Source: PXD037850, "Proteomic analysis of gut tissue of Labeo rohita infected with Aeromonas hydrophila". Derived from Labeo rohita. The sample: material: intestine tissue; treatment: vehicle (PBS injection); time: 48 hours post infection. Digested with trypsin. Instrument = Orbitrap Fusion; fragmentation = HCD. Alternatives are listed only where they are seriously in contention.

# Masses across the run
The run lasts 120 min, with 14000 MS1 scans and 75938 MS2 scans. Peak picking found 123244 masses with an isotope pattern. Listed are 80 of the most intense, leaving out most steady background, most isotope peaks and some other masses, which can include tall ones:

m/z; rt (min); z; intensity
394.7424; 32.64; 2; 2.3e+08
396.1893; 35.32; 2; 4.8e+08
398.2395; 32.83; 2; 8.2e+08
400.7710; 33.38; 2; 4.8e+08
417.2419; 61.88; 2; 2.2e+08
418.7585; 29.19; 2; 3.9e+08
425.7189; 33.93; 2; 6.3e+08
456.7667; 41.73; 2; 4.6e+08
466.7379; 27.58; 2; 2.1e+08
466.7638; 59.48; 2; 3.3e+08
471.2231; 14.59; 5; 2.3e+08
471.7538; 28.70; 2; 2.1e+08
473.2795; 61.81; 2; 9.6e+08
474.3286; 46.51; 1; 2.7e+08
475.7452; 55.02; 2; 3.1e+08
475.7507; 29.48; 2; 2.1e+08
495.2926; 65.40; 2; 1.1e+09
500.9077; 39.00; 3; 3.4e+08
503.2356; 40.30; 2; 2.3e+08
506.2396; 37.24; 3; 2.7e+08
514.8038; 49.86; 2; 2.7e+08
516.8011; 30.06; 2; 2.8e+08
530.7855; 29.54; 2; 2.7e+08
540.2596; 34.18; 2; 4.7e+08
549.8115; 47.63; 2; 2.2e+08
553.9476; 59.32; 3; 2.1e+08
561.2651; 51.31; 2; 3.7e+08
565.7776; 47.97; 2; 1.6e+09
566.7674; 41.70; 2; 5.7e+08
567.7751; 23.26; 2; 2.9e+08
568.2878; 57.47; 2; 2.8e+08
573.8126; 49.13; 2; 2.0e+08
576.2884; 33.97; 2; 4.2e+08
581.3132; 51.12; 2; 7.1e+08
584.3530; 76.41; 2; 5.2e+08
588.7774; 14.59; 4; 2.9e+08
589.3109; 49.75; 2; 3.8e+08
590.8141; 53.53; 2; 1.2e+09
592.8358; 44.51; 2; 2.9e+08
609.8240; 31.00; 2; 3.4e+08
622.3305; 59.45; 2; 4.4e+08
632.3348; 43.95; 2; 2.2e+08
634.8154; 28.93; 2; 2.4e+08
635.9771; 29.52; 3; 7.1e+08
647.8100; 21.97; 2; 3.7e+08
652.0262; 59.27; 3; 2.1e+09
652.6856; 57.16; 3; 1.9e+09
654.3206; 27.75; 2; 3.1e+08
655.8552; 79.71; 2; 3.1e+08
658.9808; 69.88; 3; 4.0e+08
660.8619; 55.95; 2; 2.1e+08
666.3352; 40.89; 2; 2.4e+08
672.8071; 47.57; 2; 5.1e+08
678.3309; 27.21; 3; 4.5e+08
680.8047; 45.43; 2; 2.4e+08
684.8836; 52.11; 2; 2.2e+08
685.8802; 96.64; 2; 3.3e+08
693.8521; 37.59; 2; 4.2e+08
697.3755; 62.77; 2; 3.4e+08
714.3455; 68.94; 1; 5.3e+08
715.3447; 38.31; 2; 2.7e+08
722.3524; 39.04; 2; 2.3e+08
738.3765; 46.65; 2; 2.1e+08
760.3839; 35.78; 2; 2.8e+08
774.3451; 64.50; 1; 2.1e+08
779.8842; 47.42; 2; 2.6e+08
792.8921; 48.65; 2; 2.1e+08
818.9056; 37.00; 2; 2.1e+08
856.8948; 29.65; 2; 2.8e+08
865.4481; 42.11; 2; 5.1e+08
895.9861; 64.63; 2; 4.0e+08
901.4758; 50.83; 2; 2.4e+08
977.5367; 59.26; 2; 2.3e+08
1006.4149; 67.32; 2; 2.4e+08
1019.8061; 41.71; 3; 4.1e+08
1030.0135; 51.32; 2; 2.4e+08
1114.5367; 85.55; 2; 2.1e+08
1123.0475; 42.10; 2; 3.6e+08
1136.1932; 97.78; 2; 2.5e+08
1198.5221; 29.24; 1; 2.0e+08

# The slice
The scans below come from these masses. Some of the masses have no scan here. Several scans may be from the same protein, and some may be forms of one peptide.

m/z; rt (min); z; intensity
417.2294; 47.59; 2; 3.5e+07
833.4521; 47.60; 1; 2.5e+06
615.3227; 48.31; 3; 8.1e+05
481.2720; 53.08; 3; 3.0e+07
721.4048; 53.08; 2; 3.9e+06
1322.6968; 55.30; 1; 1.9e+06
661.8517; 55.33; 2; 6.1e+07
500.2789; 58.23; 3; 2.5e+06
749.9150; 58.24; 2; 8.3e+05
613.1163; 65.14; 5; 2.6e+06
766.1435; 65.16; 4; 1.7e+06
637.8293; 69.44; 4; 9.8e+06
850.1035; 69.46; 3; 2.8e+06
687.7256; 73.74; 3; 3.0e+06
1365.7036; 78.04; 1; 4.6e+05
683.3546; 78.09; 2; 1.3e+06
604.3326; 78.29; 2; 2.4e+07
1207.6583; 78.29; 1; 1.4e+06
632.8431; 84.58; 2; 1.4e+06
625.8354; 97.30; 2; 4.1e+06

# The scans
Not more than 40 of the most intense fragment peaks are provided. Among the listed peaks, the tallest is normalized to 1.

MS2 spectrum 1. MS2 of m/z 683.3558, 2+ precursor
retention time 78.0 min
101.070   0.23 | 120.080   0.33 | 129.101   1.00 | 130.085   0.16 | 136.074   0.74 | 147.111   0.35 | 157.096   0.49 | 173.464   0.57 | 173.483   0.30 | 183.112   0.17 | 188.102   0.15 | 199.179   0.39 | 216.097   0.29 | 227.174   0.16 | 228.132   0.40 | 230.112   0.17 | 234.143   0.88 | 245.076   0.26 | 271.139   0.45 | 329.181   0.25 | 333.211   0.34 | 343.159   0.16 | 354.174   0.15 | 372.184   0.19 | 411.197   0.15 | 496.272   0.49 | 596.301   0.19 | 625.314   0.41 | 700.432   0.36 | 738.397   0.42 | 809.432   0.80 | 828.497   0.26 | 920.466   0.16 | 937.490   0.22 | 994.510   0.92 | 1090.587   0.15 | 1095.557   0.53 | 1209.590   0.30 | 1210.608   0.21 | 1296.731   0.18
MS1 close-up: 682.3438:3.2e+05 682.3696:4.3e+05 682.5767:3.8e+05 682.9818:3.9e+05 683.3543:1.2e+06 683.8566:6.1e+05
Peptide call: (carb)-LNTGQALEYVSK
Posterior probability: 90%
Source protein: Collagen alpha-3(VI) chain-like protein (ROHU_018803, A0A498NB91)
Fragment matches: 101.070 (immonium Q) | 129.101 (a1) | 130.085 (y1-NH3) | 136.074 (immonium Y) | 147.111 (y1) | 157.096 (b1) | 188.102 (internal NT-CO) | 216.097 (internal NT) | 234.143 (y2) | 271.139 (b2) | 333.211 (y3) | 354.174 (b3-H2O) | 372.184 (b3) | 411.197 (b4-H2O) | 496.272 (y4) | 596.301 (y11-H2O^2) | 625.314 (y5) | 738.397 (y6) | 809.432 (y7) | 920.466 (y8-NH3) | 937.490 (y8) | 994.510 (y9) | 1095.557 (y10) | 1209.590 (y11)

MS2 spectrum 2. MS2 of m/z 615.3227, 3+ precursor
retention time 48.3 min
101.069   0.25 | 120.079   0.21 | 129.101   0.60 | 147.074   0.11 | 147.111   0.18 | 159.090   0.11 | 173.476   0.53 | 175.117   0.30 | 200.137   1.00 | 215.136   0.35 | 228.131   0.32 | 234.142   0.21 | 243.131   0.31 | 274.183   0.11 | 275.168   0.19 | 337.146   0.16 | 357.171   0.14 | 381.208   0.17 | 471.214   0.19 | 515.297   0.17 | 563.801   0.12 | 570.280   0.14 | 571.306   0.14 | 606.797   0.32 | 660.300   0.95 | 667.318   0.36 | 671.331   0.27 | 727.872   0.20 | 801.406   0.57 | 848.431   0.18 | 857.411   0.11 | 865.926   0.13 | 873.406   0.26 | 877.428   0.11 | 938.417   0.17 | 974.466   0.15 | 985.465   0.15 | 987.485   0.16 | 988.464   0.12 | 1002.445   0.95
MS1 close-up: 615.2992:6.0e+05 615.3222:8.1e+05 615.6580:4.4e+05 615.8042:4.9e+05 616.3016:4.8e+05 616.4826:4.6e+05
Peptide call: LEFLLNEHSTKEEVR
Posterior probability: 99%
Source protein: Collagen alpha-3(VI) chain-like protein (ROHU_018803, A0A498NB91)
Fragment matches: 120.079 (immonium F) | 175.117 (y1) | 215.136 (a2) | 243.131 (b2) | 274.183 (y2) | 357.171 (internal LNE) | 381.208 (y6^2) | 671.331 (y11^2) | 727.872 (y12^2) | 801.406 (y13^2) | 848.431 (y7) | 857.411 (y14-NH3^2) | 865.926 (y14^2)

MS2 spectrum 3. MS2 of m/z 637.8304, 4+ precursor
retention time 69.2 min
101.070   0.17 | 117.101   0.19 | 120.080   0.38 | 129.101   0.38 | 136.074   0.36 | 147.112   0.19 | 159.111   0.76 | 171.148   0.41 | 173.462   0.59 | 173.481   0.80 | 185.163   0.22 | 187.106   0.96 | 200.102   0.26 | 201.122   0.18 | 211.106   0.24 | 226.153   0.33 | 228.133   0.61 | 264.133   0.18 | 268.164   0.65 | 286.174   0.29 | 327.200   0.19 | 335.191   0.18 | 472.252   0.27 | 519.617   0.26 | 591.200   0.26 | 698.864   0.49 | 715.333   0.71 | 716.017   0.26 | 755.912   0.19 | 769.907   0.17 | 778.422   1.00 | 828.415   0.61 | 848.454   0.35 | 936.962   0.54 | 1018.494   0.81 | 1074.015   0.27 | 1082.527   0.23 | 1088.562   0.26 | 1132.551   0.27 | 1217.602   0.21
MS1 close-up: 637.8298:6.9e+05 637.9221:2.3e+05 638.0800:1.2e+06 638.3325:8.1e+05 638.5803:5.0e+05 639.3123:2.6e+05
Peptide call: VSVVQYSDDPKLEFLLNEHSTK
Posterior probability: 99%
Source protein: Collagen alpha-3(VI) chain-like protein (ROHU_018803, A0A498NB91)
Fragment matches: 101.070 (immonium Q) | 120.080 (immonium F) | 129.101 (y1-H2O) | 136.074 (immonium Y) | 147.112 (y1) | 159.111 (a2) | 187.106 (b2) | 226.153 (internal PK) | 228.133 (internal VQ) | 268.164 (b3-H2O) | 286.174 (b3) | 327.200 (internal VVQ) | 335.191 (y3) | 472.252 (y4) | 715.333 (y6) | 769.907 (y13-NH3^2) | 778.422 (y13^2) | 828.415 (y7) | 936.962 (y16^2) | 1018.494 (y17^2) | 1074.015 (y18-NH3^2) | 1082.527 (y18^2) | 1088.562 (y9) | 1217.602 (y10)

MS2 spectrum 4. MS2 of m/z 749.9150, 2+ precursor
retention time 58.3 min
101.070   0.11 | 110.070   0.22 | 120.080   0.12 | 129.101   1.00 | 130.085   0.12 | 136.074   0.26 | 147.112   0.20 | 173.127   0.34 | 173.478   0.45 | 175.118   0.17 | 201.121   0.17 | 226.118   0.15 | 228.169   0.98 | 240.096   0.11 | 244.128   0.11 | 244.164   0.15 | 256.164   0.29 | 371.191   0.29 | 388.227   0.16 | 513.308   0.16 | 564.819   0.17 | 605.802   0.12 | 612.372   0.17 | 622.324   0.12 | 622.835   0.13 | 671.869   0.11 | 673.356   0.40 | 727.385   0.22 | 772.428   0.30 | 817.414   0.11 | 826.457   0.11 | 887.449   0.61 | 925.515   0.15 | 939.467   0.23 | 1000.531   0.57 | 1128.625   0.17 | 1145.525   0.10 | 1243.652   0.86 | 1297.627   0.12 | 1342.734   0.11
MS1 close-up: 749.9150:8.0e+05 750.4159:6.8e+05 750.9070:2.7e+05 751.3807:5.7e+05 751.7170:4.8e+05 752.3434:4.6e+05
Peptide call: (cam)-VVDKLDVGLDNVR
Posterior probability: 70%
Source protein: Collagen alpha-3(VI) chain-like protein (ROHU_018803, A0A498NB91), if the peptide is right
Fragment matches: 129.101 (a1) | 175.118 (y1) | 228.169 (a2) | 244.128 (internal DK) | 256.164 (b2) | 371.191 (b3) | 388.227 (y3) | 564.819 (y10^2) | 612.372 (b5) | 622.324 (y11^2) | 671.869 (y12^2) | 673.356 (y6) | 727.385 (b6) | 772.428 (y7) | 826.457 (b7) | 887.449 (y8) | 1000.531 (y9) | 1128.625 (y10) | 1243.652 (y11) | 1342.734 (y12)

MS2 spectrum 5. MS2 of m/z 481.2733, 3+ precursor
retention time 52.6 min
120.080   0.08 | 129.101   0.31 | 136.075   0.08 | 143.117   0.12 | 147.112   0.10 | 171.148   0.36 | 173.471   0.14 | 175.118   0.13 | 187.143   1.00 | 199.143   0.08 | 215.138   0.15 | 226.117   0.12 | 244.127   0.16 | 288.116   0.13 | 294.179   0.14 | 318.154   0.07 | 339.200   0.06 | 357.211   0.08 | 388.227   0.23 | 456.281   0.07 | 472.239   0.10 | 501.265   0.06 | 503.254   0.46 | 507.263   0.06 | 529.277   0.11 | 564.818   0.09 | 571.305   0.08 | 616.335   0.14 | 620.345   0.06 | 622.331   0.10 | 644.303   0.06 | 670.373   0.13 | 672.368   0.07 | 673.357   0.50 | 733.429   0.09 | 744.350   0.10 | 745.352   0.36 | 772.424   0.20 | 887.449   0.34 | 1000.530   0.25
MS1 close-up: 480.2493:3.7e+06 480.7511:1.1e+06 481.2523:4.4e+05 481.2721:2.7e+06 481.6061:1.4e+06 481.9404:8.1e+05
Peptide call: VVDKLDVGLDNVR
Posterior probability: 99%
Source protein: Collagen alpha-3(VI) chain-like protein (ROHU_018803, A0A498NB91)
Fragment matches: 171.148 (a2) | 175.118 (y1) | 199.143 (b2) | 244.127 (internal DK) | 357.211 (internal DKL) | 388.227 (y3) | 456.281 (internal VDKL) | 472.239 (internal DKLD) | 503.254 (y4) | 564.818 (y10^2) | 616.335 (y5) | 622.331 (y11^2) | 670.373 (b6) | 673.357 (y6) | 772.424 (y7) | 887.449 (y8) | 1000.530 (y9)

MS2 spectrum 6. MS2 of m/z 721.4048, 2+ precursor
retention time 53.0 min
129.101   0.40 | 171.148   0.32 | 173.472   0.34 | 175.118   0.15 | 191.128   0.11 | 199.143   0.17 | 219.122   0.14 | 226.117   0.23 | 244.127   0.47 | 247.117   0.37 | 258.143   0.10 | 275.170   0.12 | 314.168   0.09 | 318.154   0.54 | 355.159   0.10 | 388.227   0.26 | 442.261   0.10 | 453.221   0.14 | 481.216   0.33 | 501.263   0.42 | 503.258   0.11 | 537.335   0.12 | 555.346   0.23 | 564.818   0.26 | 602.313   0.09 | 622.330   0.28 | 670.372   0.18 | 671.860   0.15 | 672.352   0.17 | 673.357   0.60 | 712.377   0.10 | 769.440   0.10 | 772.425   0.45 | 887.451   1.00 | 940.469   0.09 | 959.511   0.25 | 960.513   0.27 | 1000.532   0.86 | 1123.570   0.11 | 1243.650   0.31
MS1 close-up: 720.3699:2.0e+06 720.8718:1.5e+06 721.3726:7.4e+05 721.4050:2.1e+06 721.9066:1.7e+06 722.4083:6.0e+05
The same neutral mass as scan 5, at another charge and at about the same time. Recurring here: scan 5's y3, y4, y6, y7, y8, y9, y10^2 and y11^2.
Peptide call: VVDKLDVGLDNVR
Posterior probability: 99%
Source protein: Collagen alpha-3(VI) chain-like protein (ROHU_018803, A0A498NB91)
Fragment matches: 171.148 (a2) | 175.118 (y1) | 199.143 (b2) | 244.127 (internal DK) | 314.168 (b3) | 388.227 (y3) | 442.261 (b4) | 503.258 (y4) | 537.335 (b5-H2O) | 555.346 (b5) | 564.818 (y10^2) | 622.330 (y11^2) | 670.372 (b6) | 671.860 (y12^2) | 673.357 (y6) | 769.440 (b7) | 772.425 (y7) | 887.451 (y8) | 1000.532 (y9) | 1243.650 (y11)

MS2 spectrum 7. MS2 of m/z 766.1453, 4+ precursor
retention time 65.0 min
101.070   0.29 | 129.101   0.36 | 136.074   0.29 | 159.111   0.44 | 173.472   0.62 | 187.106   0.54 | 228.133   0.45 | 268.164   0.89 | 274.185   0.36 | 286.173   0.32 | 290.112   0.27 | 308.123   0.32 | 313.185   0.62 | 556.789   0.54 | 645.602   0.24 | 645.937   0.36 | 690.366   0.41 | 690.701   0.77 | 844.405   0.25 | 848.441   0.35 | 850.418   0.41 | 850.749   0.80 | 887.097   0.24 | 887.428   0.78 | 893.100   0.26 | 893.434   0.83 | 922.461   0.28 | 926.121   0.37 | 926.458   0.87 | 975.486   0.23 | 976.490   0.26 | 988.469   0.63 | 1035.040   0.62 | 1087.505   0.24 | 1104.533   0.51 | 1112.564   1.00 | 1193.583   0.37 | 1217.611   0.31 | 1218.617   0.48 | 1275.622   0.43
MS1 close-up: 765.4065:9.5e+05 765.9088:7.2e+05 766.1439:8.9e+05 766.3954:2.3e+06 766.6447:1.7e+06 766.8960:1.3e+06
Relative to scan 3, the neutral mass is about 513.26 Da heavier. Recurring here: scan 3's b2 and b3. Moved by the same mass, divided by the ion's charge: that scan's y3 to 848.441 (y7 here), y13^2 to 1035.040 (y17^2 here), y16^2 to 1193.583 (y20^2 here).
Peptide call: VSVVQYSDDPKLEFLLNEHSTKEEVR
Posterior probability: 90%
Source protein: Collagen alpha-3(VI) chain-like protein (ROHU_018803, A0A498NB91)
Fragment matches: 101.070 (immonium Q) | 136.074 (immonium Y) | 159.111 (a2) | 187.106 (b2) | 268.164 (b3-H2O) | 274.185 (y2) | 286.173 (b3) | 690.366 (y17^3) | 690.701 (y17^3 iso1) | 848.441 (y7) | 850.418 (y21^3) | 850.749 (y21^3 iso1) | 887.097 (b23^3) | 893.100 (y22^3) | 922.461 (y15^2) | 926.121 (y23^3) | 926.458 (y23^3 iso1) | 1035.040 (y17^2) | 1193.583 (y20^2)

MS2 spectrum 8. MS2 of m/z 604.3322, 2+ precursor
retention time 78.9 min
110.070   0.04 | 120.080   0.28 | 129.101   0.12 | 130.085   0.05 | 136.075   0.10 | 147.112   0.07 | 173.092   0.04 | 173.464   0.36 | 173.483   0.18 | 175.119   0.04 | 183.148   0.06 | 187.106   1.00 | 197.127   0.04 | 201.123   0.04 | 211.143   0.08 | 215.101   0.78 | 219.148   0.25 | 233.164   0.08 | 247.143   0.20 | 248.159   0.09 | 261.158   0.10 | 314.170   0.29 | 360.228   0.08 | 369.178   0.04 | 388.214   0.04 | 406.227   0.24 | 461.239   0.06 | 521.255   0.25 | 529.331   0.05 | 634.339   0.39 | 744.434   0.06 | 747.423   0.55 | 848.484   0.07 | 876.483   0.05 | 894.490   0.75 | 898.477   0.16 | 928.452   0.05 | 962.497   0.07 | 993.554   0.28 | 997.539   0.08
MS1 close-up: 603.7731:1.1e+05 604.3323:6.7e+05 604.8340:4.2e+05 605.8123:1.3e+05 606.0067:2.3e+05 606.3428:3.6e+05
Peptide call: DVVFLIDGTTK
Posterior probability: 99%
Source protein: Collagen alpha-3(VI) chain-like protein (ROHU_018803, A0A498NB91)
Fragment matches: 120.080 (immonium F) | 129.101 (y1-H2O) | 130.085 (y1-NH3) | 147.112 (y1) | 187.106 (a2) | 215.101 (b2) | 219.148 (internal VF-CO) | 233.164 (internal FL-CO) | 247.143 (internal VF) | 248.159 (y2) | 261.158 (internal FL) | 314.170 (b3) | 360.228 (internal VFL) | 388.214 (y4-H2O) | 406.227 (y4) | 461.239 (b4) | 521.255 (y5) | 634.339 (y6) | 747.423 (y7) | 876.483 (y8-H2O) | 894.490 (y8) | 993.554 (y9)

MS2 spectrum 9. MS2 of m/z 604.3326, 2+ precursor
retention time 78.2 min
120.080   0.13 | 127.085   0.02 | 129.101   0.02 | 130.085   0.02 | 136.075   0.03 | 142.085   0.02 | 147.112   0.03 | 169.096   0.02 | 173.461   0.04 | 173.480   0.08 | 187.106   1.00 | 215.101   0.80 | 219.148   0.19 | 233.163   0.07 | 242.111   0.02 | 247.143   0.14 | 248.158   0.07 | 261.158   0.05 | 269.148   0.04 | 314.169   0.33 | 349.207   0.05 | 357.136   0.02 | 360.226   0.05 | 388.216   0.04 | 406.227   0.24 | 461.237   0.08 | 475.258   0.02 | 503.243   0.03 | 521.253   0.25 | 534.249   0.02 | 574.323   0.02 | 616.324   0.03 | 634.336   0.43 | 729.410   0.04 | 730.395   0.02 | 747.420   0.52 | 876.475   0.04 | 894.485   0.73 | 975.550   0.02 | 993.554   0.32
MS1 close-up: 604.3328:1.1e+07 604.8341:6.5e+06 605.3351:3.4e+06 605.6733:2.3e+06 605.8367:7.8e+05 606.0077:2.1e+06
Same precursor as scan 8. The peaks in common include that scan's y1, y2, y4, y5, y6, y7, y8 and y9.
Peptide call: DVVFLIDGTTK
Posterior probability: 99%
Source protein: Collagen alpha-3(VI) chain-like protein (ROHU_018803, A0A498NB91)
Fragment matches: 120.080 (immonium F) | 129.101 (y1-H2O) | 130.085 (y1-NH3) | 147.112 (y1) | 187.106 (a2) | 215.101 (b2) | 219.148 (internal VF-CO) | 233.163 (internal FL-CO) | 247.143 (internal VF) | 248.158 (y2) | 261.158 (internal FL) | 314.169 (b3) | 349.207 (y3) | 360.226 (internal VFL) | 388.216 (y4-H2O) | 406.227 (y4) | 461.237 (b4) | 503.243 (y5-H2O) | 521.253 (y5) | 574.323 (b5) | 616.324 (y6-H2O) | 634.336 (y6) | 729.410 (y7-H2O) | 730.395 (y7-NH3) | 747.420 (y7) | 876.475 (y8-H2O) | 894.485 (y8) | 975.550 (y9-H2O) | 993.554 (y9)

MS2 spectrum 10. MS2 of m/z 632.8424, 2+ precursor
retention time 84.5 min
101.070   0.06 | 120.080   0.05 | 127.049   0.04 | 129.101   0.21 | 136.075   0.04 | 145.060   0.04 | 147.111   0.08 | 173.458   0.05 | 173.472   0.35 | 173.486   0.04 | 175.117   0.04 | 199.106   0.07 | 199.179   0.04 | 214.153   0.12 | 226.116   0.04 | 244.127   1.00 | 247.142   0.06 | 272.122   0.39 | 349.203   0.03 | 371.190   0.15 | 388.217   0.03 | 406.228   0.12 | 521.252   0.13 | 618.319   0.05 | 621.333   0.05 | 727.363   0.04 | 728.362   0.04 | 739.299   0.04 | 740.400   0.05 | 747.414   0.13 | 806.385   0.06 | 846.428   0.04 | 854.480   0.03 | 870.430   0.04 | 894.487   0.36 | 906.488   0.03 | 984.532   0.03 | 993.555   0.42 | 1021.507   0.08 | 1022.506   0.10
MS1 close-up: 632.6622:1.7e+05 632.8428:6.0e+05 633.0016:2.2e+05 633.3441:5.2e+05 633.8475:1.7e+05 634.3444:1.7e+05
Relative to scan 9, the neutral mass is about 57.02 Da heavier. Recurring here: that scan's y1, y3, y4, y5, y7, y8 and y9. Shifted by that mass: that scan's b2 to 272.122, b3 to 371.190.
Peptide call: (cam)-DVVFLIDGTTK
Posterior probability: 60%
Runners-up: D(cam)VVFLIDGTTK, probability 10%
The peaks do not settle the modification site.
Source protein: Collagen alpha-3(VI) chain-like protein (ROHU_018803, A0A498NB91), if the peptide is right
Fragment matches, taking the likeliest candidate: 120.080 (immonium F) | 129.101 (y1-H2O) | 145.060 (a1) | 147.111 (y1) | 244.127 (a2) | 247.142 (internal VF) | 272.122 (b2) | 349.203 (y3) | 371.190 (b3) | 388.217 (y4-H2O) | 406.228 (y4) | 521.252 (y5) | 747.414 (y7) | 894.487 (y8) | 993.555 (y9)

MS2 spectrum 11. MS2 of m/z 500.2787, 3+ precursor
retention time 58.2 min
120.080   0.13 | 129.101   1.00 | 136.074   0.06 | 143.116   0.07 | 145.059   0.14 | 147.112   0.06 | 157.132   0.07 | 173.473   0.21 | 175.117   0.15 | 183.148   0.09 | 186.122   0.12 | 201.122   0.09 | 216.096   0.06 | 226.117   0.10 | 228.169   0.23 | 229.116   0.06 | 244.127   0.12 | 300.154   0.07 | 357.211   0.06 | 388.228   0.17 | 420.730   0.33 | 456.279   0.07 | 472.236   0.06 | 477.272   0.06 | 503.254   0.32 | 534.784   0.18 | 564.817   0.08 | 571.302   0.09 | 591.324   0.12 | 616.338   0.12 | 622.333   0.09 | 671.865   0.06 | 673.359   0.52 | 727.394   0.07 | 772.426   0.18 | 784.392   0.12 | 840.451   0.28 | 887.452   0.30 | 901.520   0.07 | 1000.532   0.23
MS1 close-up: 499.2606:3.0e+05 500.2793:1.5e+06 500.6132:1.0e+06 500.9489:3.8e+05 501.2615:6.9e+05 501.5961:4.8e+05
Relative to scan 5, the neutral mass is about 57.02 Da heavier. Shared peaks include scan 5's y4, y5, y6, y7, y8, y9, y10^2 and y11^2. Moved by the same mass: that scan's b6 to 727.394.
Peptide call: (cam)-VVDKLDVGLDNVR
Posterior probability: 90%
Source protein: Collagen alpha-3(VI) chain-like protein (ROHU_018803, A0A498NB91)
Fragment matches: 129.101 (a1) | 175.117 (y1) | 201.122 (internal LD-CO) | 228.169 (a2) | 229.116 (internal LD) | 244.127 (internal DK) | 357.211 (internal DKL) | 388.228 (y3) | 456.279 (internal VDKL) | 472.236 (internal DKLD) | 503.254 (y4) | 564.817 (y10^2) | 616.338 (y5) | 622.333 (y11^2) | 671.865 (y12^2) | 673.359 (y6) | 727.394 (b6) | 772.426 (y7) | 887.452 (y8) | 1000.532 (y9)

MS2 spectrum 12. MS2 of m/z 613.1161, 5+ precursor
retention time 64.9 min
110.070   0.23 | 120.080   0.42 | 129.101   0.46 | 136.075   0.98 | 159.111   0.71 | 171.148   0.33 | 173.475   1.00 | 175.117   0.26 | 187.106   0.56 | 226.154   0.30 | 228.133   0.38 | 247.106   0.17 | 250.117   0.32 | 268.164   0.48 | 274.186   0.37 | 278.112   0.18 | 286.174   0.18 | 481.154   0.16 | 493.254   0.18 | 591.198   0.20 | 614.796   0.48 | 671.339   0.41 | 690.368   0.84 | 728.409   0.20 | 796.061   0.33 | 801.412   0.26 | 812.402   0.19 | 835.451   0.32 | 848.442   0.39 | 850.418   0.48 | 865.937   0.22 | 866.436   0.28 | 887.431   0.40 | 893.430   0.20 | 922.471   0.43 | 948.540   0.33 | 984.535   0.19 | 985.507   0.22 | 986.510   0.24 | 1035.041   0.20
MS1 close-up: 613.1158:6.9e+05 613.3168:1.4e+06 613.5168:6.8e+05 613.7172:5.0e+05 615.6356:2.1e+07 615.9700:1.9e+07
The same neutral mass as scan 7, at another charge and at about the same time. The peaks in common include that scan's b2, b3, y2, y7, y15^2, y17^2, y17^3 and y21^3.
Peptide call: VSVVQYSDDPKLEFLLNEHSTKEEVR
Posterior probability: 99%
Source protein: Collagen alpha-3(VI) chain-like protein (ROHU_018803, A0A498NB91)
Fragment matches: 110.070 (immonium H) | 120.080 (immonium F) | 136.075 (immonium Y) | 159.111 (a2) | 175.117 (y1) | 187.106 (b2) | 226.154 (internal PK) | 228.133 (internal VQ) | 268.164 (b3-H2O) | 274.186 (y2) | 286.174 (b3) | 481.154 (internal YSDD) | 493.254 (y8^2) | 614.796 (y10^2) | 671.339 (y11^2) | 690.368 (y17^3) | 796.061 (y20^3) | 801.412 (y13^2) | 848.442 (y7) | 850.418 (y21^3) | 865.937 (y14^2) | 866.436 (y14^2 iso1) | 922.471 (y15^2) | 985.507 (y8) | 986.510 (y16^2) | 1035.041 (y17^2)

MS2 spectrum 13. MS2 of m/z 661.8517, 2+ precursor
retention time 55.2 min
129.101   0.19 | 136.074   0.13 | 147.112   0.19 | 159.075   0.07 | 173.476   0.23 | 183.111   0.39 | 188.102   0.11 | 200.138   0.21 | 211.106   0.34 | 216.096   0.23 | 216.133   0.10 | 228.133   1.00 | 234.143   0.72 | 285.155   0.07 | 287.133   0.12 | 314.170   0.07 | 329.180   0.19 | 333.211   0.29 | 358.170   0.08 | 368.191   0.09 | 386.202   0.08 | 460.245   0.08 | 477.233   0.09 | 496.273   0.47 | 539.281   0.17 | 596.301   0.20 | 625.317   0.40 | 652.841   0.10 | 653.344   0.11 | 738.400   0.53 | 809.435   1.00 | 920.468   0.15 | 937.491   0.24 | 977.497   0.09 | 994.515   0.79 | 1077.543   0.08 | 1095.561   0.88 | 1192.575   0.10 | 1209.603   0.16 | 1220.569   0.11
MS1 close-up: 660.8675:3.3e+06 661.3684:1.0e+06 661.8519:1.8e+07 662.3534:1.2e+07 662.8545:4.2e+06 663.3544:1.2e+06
Against scan 1, this peptide measures about 43.01 Da lighter. Recurring here: scan 1's y4, y5, y6, y7, y8, y9, y10 and y11. Shifted by that mass: that scan's b2 to 228.133, b3 to 329.180.
Peptide call: LNTGQALEYVSK
Posterior probability: 99%
Source protein: Collagen alpha-3(VI) chain-like protein (ROHU_018803, A0A498NB91)
Fragment matches: 129.101 (y1-H2O) | 136.074 (immonium Y) | 147.112 (y1) | 159.075 (internal TG) | 188.102 (internal NT-CO) | 200.138 (a2) | 211.106 (b2-NH3) | 216.096 (internal NT) | 216.133 (y2-H2O) | 228.133 (b2) | 234.143 (y2) | 287.133 (internal TGQ) | 314.170 (internal ALE) | 329.180 (b3) | 333.211 (y3) | 358.170 (internal TGQA) | 368.191 (b4-H2O) | 386.202 (b4) | 460.245 (y8-H2O^2) | 477.233 (internal ALEY) | 496.273 (y4) | 539.281 (y10-H2O^2) | 596.301 (y11-H2O^2) | 625.317 (y5) | 652.841 (parent-H2O^2) | 653.344 (parent-H2O^2 iso1) | 738.400 (y6) | 809.435 (y7) | 920.468 (y8-NH3) | 937.491 (y8) | 994.515 (y9) | 1077.543 (y10-H2O) | 1095.561 (y10) | 1192.575 (y11-NH3) | 1209.603 (y11)

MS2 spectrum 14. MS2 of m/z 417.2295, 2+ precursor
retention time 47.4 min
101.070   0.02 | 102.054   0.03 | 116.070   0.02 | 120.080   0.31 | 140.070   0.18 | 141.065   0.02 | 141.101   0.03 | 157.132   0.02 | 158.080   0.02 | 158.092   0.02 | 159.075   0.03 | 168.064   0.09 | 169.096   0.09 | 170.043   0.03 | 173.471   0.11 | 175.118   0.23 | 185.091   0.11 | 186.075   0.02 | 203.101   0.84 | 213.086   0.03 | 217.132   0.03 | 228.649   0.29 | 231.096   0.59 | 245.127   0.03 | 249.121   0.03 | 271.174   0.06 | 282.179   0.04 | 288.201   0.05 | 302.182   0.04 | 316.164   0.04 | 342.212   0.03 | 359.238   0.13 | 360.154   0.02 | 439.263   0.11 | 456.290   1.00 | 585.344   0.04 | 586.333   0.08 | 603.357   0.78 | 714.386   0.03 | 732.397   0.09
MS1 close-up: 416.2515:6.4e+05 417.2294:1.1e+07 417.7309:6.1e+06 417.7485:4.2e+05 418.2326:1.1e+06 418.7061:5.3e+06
Peptide call: TEFPAIR
Posterior probability: 99%
Source protein: Collagen alpha-3(VI) chain-like protein (ROHU_018803, A0A498NB91)
Fragment matches: 102.054 (immonium E) | 120.080 (immonium F) | 141.101 (internal PA-CO) | 158.092 (y1-NH3) | 169.096 (internal PA) | 175.118 (y1) | 203.101 (a2) | 213.086 (b2-H2O) | 217.132 (internal FP-CO) | 228.649 (y4^2) | 231.096 (b2) | 245.127 (internal FP) | 271.174 (y2-NH3) | 282.179 (internal PAI) | 288.201 (y2) | 302.182 (y5^2) | 316.164 (internal FPA) | 342.212 (y3-NH3) | 359.238 (y3) | 360.154 (b3-H2O) | 439.263 (y4-NH3) | 456.290 (y4) | 586.333 (y5-NH3) | 603.357 (y5) | 714.386 (y6-H2O) | 732.397 (y6)

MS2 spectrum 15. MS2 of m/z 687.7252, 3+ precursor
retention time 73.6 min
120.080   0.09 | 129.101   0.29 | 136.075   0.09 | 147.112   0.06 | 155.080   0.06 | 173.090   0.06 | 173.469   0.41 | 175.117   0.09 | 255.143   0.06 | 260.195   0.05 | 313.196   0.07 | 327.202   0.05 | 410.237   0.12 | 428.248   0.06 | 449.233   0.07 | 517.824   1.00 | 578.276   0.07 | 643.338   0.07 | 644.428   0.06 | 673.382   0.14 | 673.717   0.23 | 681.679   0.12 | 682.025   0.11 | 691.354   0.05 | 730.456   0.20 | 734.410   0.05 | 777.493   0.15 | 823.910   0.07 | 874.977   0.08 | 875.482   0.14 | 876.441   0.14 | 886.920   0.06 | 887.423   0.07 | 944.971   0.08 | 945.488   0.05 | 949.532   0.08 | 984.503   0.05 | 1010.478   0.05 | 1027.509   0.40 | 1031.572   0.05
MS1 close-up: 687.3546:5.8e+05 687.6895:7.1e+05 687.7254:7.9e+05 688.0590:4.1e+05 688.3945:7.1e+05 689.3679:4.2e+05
Peptide call: (carb)-LRPEYPIDTRPVIPVPR
Posterior probability: 35%
Source protein: Collagen alpha-3(VI) chain-like protein (ROHU_018803, A0A498NB91), if the peptide is right
Fragment matches: 129.101 (a1) | 136.075 (immonium Y) | 175.117 (y1) | 255.143 (y2-NH3) | 313.196 (b2) | 517.824 (y9^2) | 691.354 (b11^2) | 777.493 (y7) | 874.977 (y15^2) | 875.482 (y15^2 iso1) | 1010.478 (b8-NH3) | 1027.509 (b8)

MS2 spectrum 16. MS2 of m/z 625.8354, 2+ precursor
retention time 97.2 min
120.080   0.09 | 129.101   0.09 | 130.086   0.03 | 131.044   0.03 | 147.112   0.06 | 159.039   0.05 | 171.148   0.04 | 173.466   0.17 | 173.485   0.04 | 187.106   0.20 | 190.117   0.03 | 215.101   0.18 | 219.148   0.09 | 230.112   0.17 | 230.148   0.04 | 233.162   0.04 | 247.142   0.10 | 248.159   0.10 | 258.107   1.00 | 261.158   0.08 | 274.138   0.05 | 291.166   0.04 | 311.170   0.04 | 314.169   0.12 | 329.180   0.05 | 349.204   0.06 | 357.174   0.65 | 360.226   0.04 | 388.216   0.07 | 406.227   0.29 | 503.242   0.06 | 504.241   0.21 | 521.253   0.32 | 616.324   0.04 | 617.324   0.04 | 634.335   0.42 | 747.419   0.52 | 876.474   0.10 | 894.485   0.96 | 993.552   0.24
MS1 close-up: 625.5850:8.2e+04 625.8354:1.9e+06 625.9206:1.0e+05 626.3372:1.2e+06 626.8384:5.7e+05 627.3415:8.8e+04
Relative to scan 9, this peptide measures about 43.01 Da heavier. Recurring here: that scan's y2, y3, y4, y5, y6, y7, y8 and y9. Moved by the same mass: scan 9's b2 to 258.107, b3 to 357.174, b4 to 504.241, b5 to 617.324.
Peptide call: (carb)-DVVFLIDGTTK
Posterior probability: 90%
Source protein: Collagen alpha-3(VI) chain-like protein (ROHU_018803, A0A498NB91)
Fragment matches: 120.080 (immonium F) | 129.101 (y1-H2O) | 130.086 (y1-NH3) | 131.044 (a1) | 147.112 (y1) | 159.039 (b1) | 219.148 (internal VF-CO) | 230.112 (a2) | 230.148 (y2-H2O) | 233.162 (internal FL-CO) | 247.142 (internal VF) | 248.159 (y2) | 258.107 (b2) | 261.158 (internal FL) | 329.180 (a3) | 349.204 (y3) | 357.174 (b3) | 360.226 (internal VFL) | 388.216 (y4-H2O) | 406.227 (y4) | 503.242 (y5-H2O) | 504.241 (b4) | 521.253 (y5) | 616.324 (y6-H2O) | 617.324 (b5) | 634.335 (y6) | 747.419 (y7) | 876.474 (y8-H2O) | 894.485 (y8) | 993.552 (y9)

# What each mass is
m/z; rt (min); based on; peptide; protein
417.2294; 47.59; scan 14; TEFPAIR; Collagen alpha-3(VI) chain-like protein (A0A498NB91)
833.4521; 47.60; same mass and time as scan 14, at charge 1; TEFPAIR; Collagen alpha-3(VI) chain-like protein (A0A498NB91)
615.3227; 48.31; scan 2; LEFLLNEHSTKEEVR; Collagen alpha-3(VI) chain-like protein (A0A498NB91)
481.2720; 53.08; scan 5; VVDKLDVGLDNVR; Collagen alpha-3(VI) chain-like protein (A0A498NB91)
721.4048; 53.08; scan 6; VVDKLDVGLDNVR; Collagen alpha-3(VI) chain-like protein (A0A498NB91)
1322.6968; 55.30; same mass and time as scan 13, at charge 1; LNTGQALEYVSK; Collagen alpha-3(VI) chain-like protein (A0A498NB91)
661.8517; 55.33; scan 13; LNTGQALEYVSK; Collagen alpha-3(VI) chain-like protein (A0A498NB91)
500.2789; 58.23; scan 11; (cam)-VVDKLDVGLDNVR; Collagen alpha-3(VI) chain-like protein (A0A498NB91)
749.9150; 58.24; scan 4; (cam)-VVDKLDVGLDNVR (uncertain); Collagen alpha-3(VI) chain-like protein (A0A498NB91), if the peptide is right
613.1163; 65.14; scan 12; VSVVQYSDDPKLEFLLNEHSTKEEVR; Collagen alpha-3(VI) chain-like protein (A0A498NB91)
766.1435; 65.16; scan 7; VSVVQYSDDPKLEFLLNEHSTKEEVR; Collagen alpha-3(VI) chain-like protein (A0A498NB91)
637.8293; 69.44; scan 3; VSVVQYSDDPKLEFLLNEHSTK; Collagen alpha-3(VI) chain-like protein (A0A498NB91)
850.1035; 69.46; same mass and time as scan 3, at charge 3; VSVVQYSDDPKLEFLLNEHSTK; Collagen alpha-3(VI) chain-like protein (A0A498NB91)
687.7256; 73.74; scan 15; (carb)-LRPEYPIDTRPVIPVPR (only a guess); Collagen alpha-3(VI) chain-like protein (A0A498NB91), if the peptide is right
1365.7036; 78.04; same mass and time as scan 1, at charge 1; (carb)-LNTGQALEYVSK; Collagen alpha-3(VI) chain-like protein (A0A498NB91)
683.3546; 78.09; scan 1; (carb)-LNTGQALEYVSK; Collagen alpha-3(VI) chain-like protein (A0A498NB91)
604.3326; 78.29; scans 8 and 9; DVVFLIDGTTK; Collagen alpha-3(VI) chain-like protein (A0A498NB91)
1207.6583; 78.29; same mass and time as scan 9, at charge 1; DVVFLIDGTTK; Collagen alpha-3(VI) chain-like protein (A0A498NB91)
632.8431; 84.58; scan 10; (cam)-DVVFLIDGTTK (uncertain); Collagen alpha-3(VI) chain-like protein (A0A498NB91), if the peptide is right
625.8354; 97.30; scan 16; (carb)-DVVFLIDGTTK; Collagen alpha-3(VI) chain-like protein (A0A498NB91)

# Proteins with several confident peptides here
- Scans 1, 2, 3, 5, 6, 7, 8, 9, 11, 12, 13, 14 and 16: 7 peptides of Collagen alpha-3(VI) chain-like protein (ROHU_018803, A0A498NB91). These scans cover residues 3143-3153, 3156-3162, 3168-3206 and 3220-3231 of its 4941 residues. Scans 4, 10 and 15 may belong here too.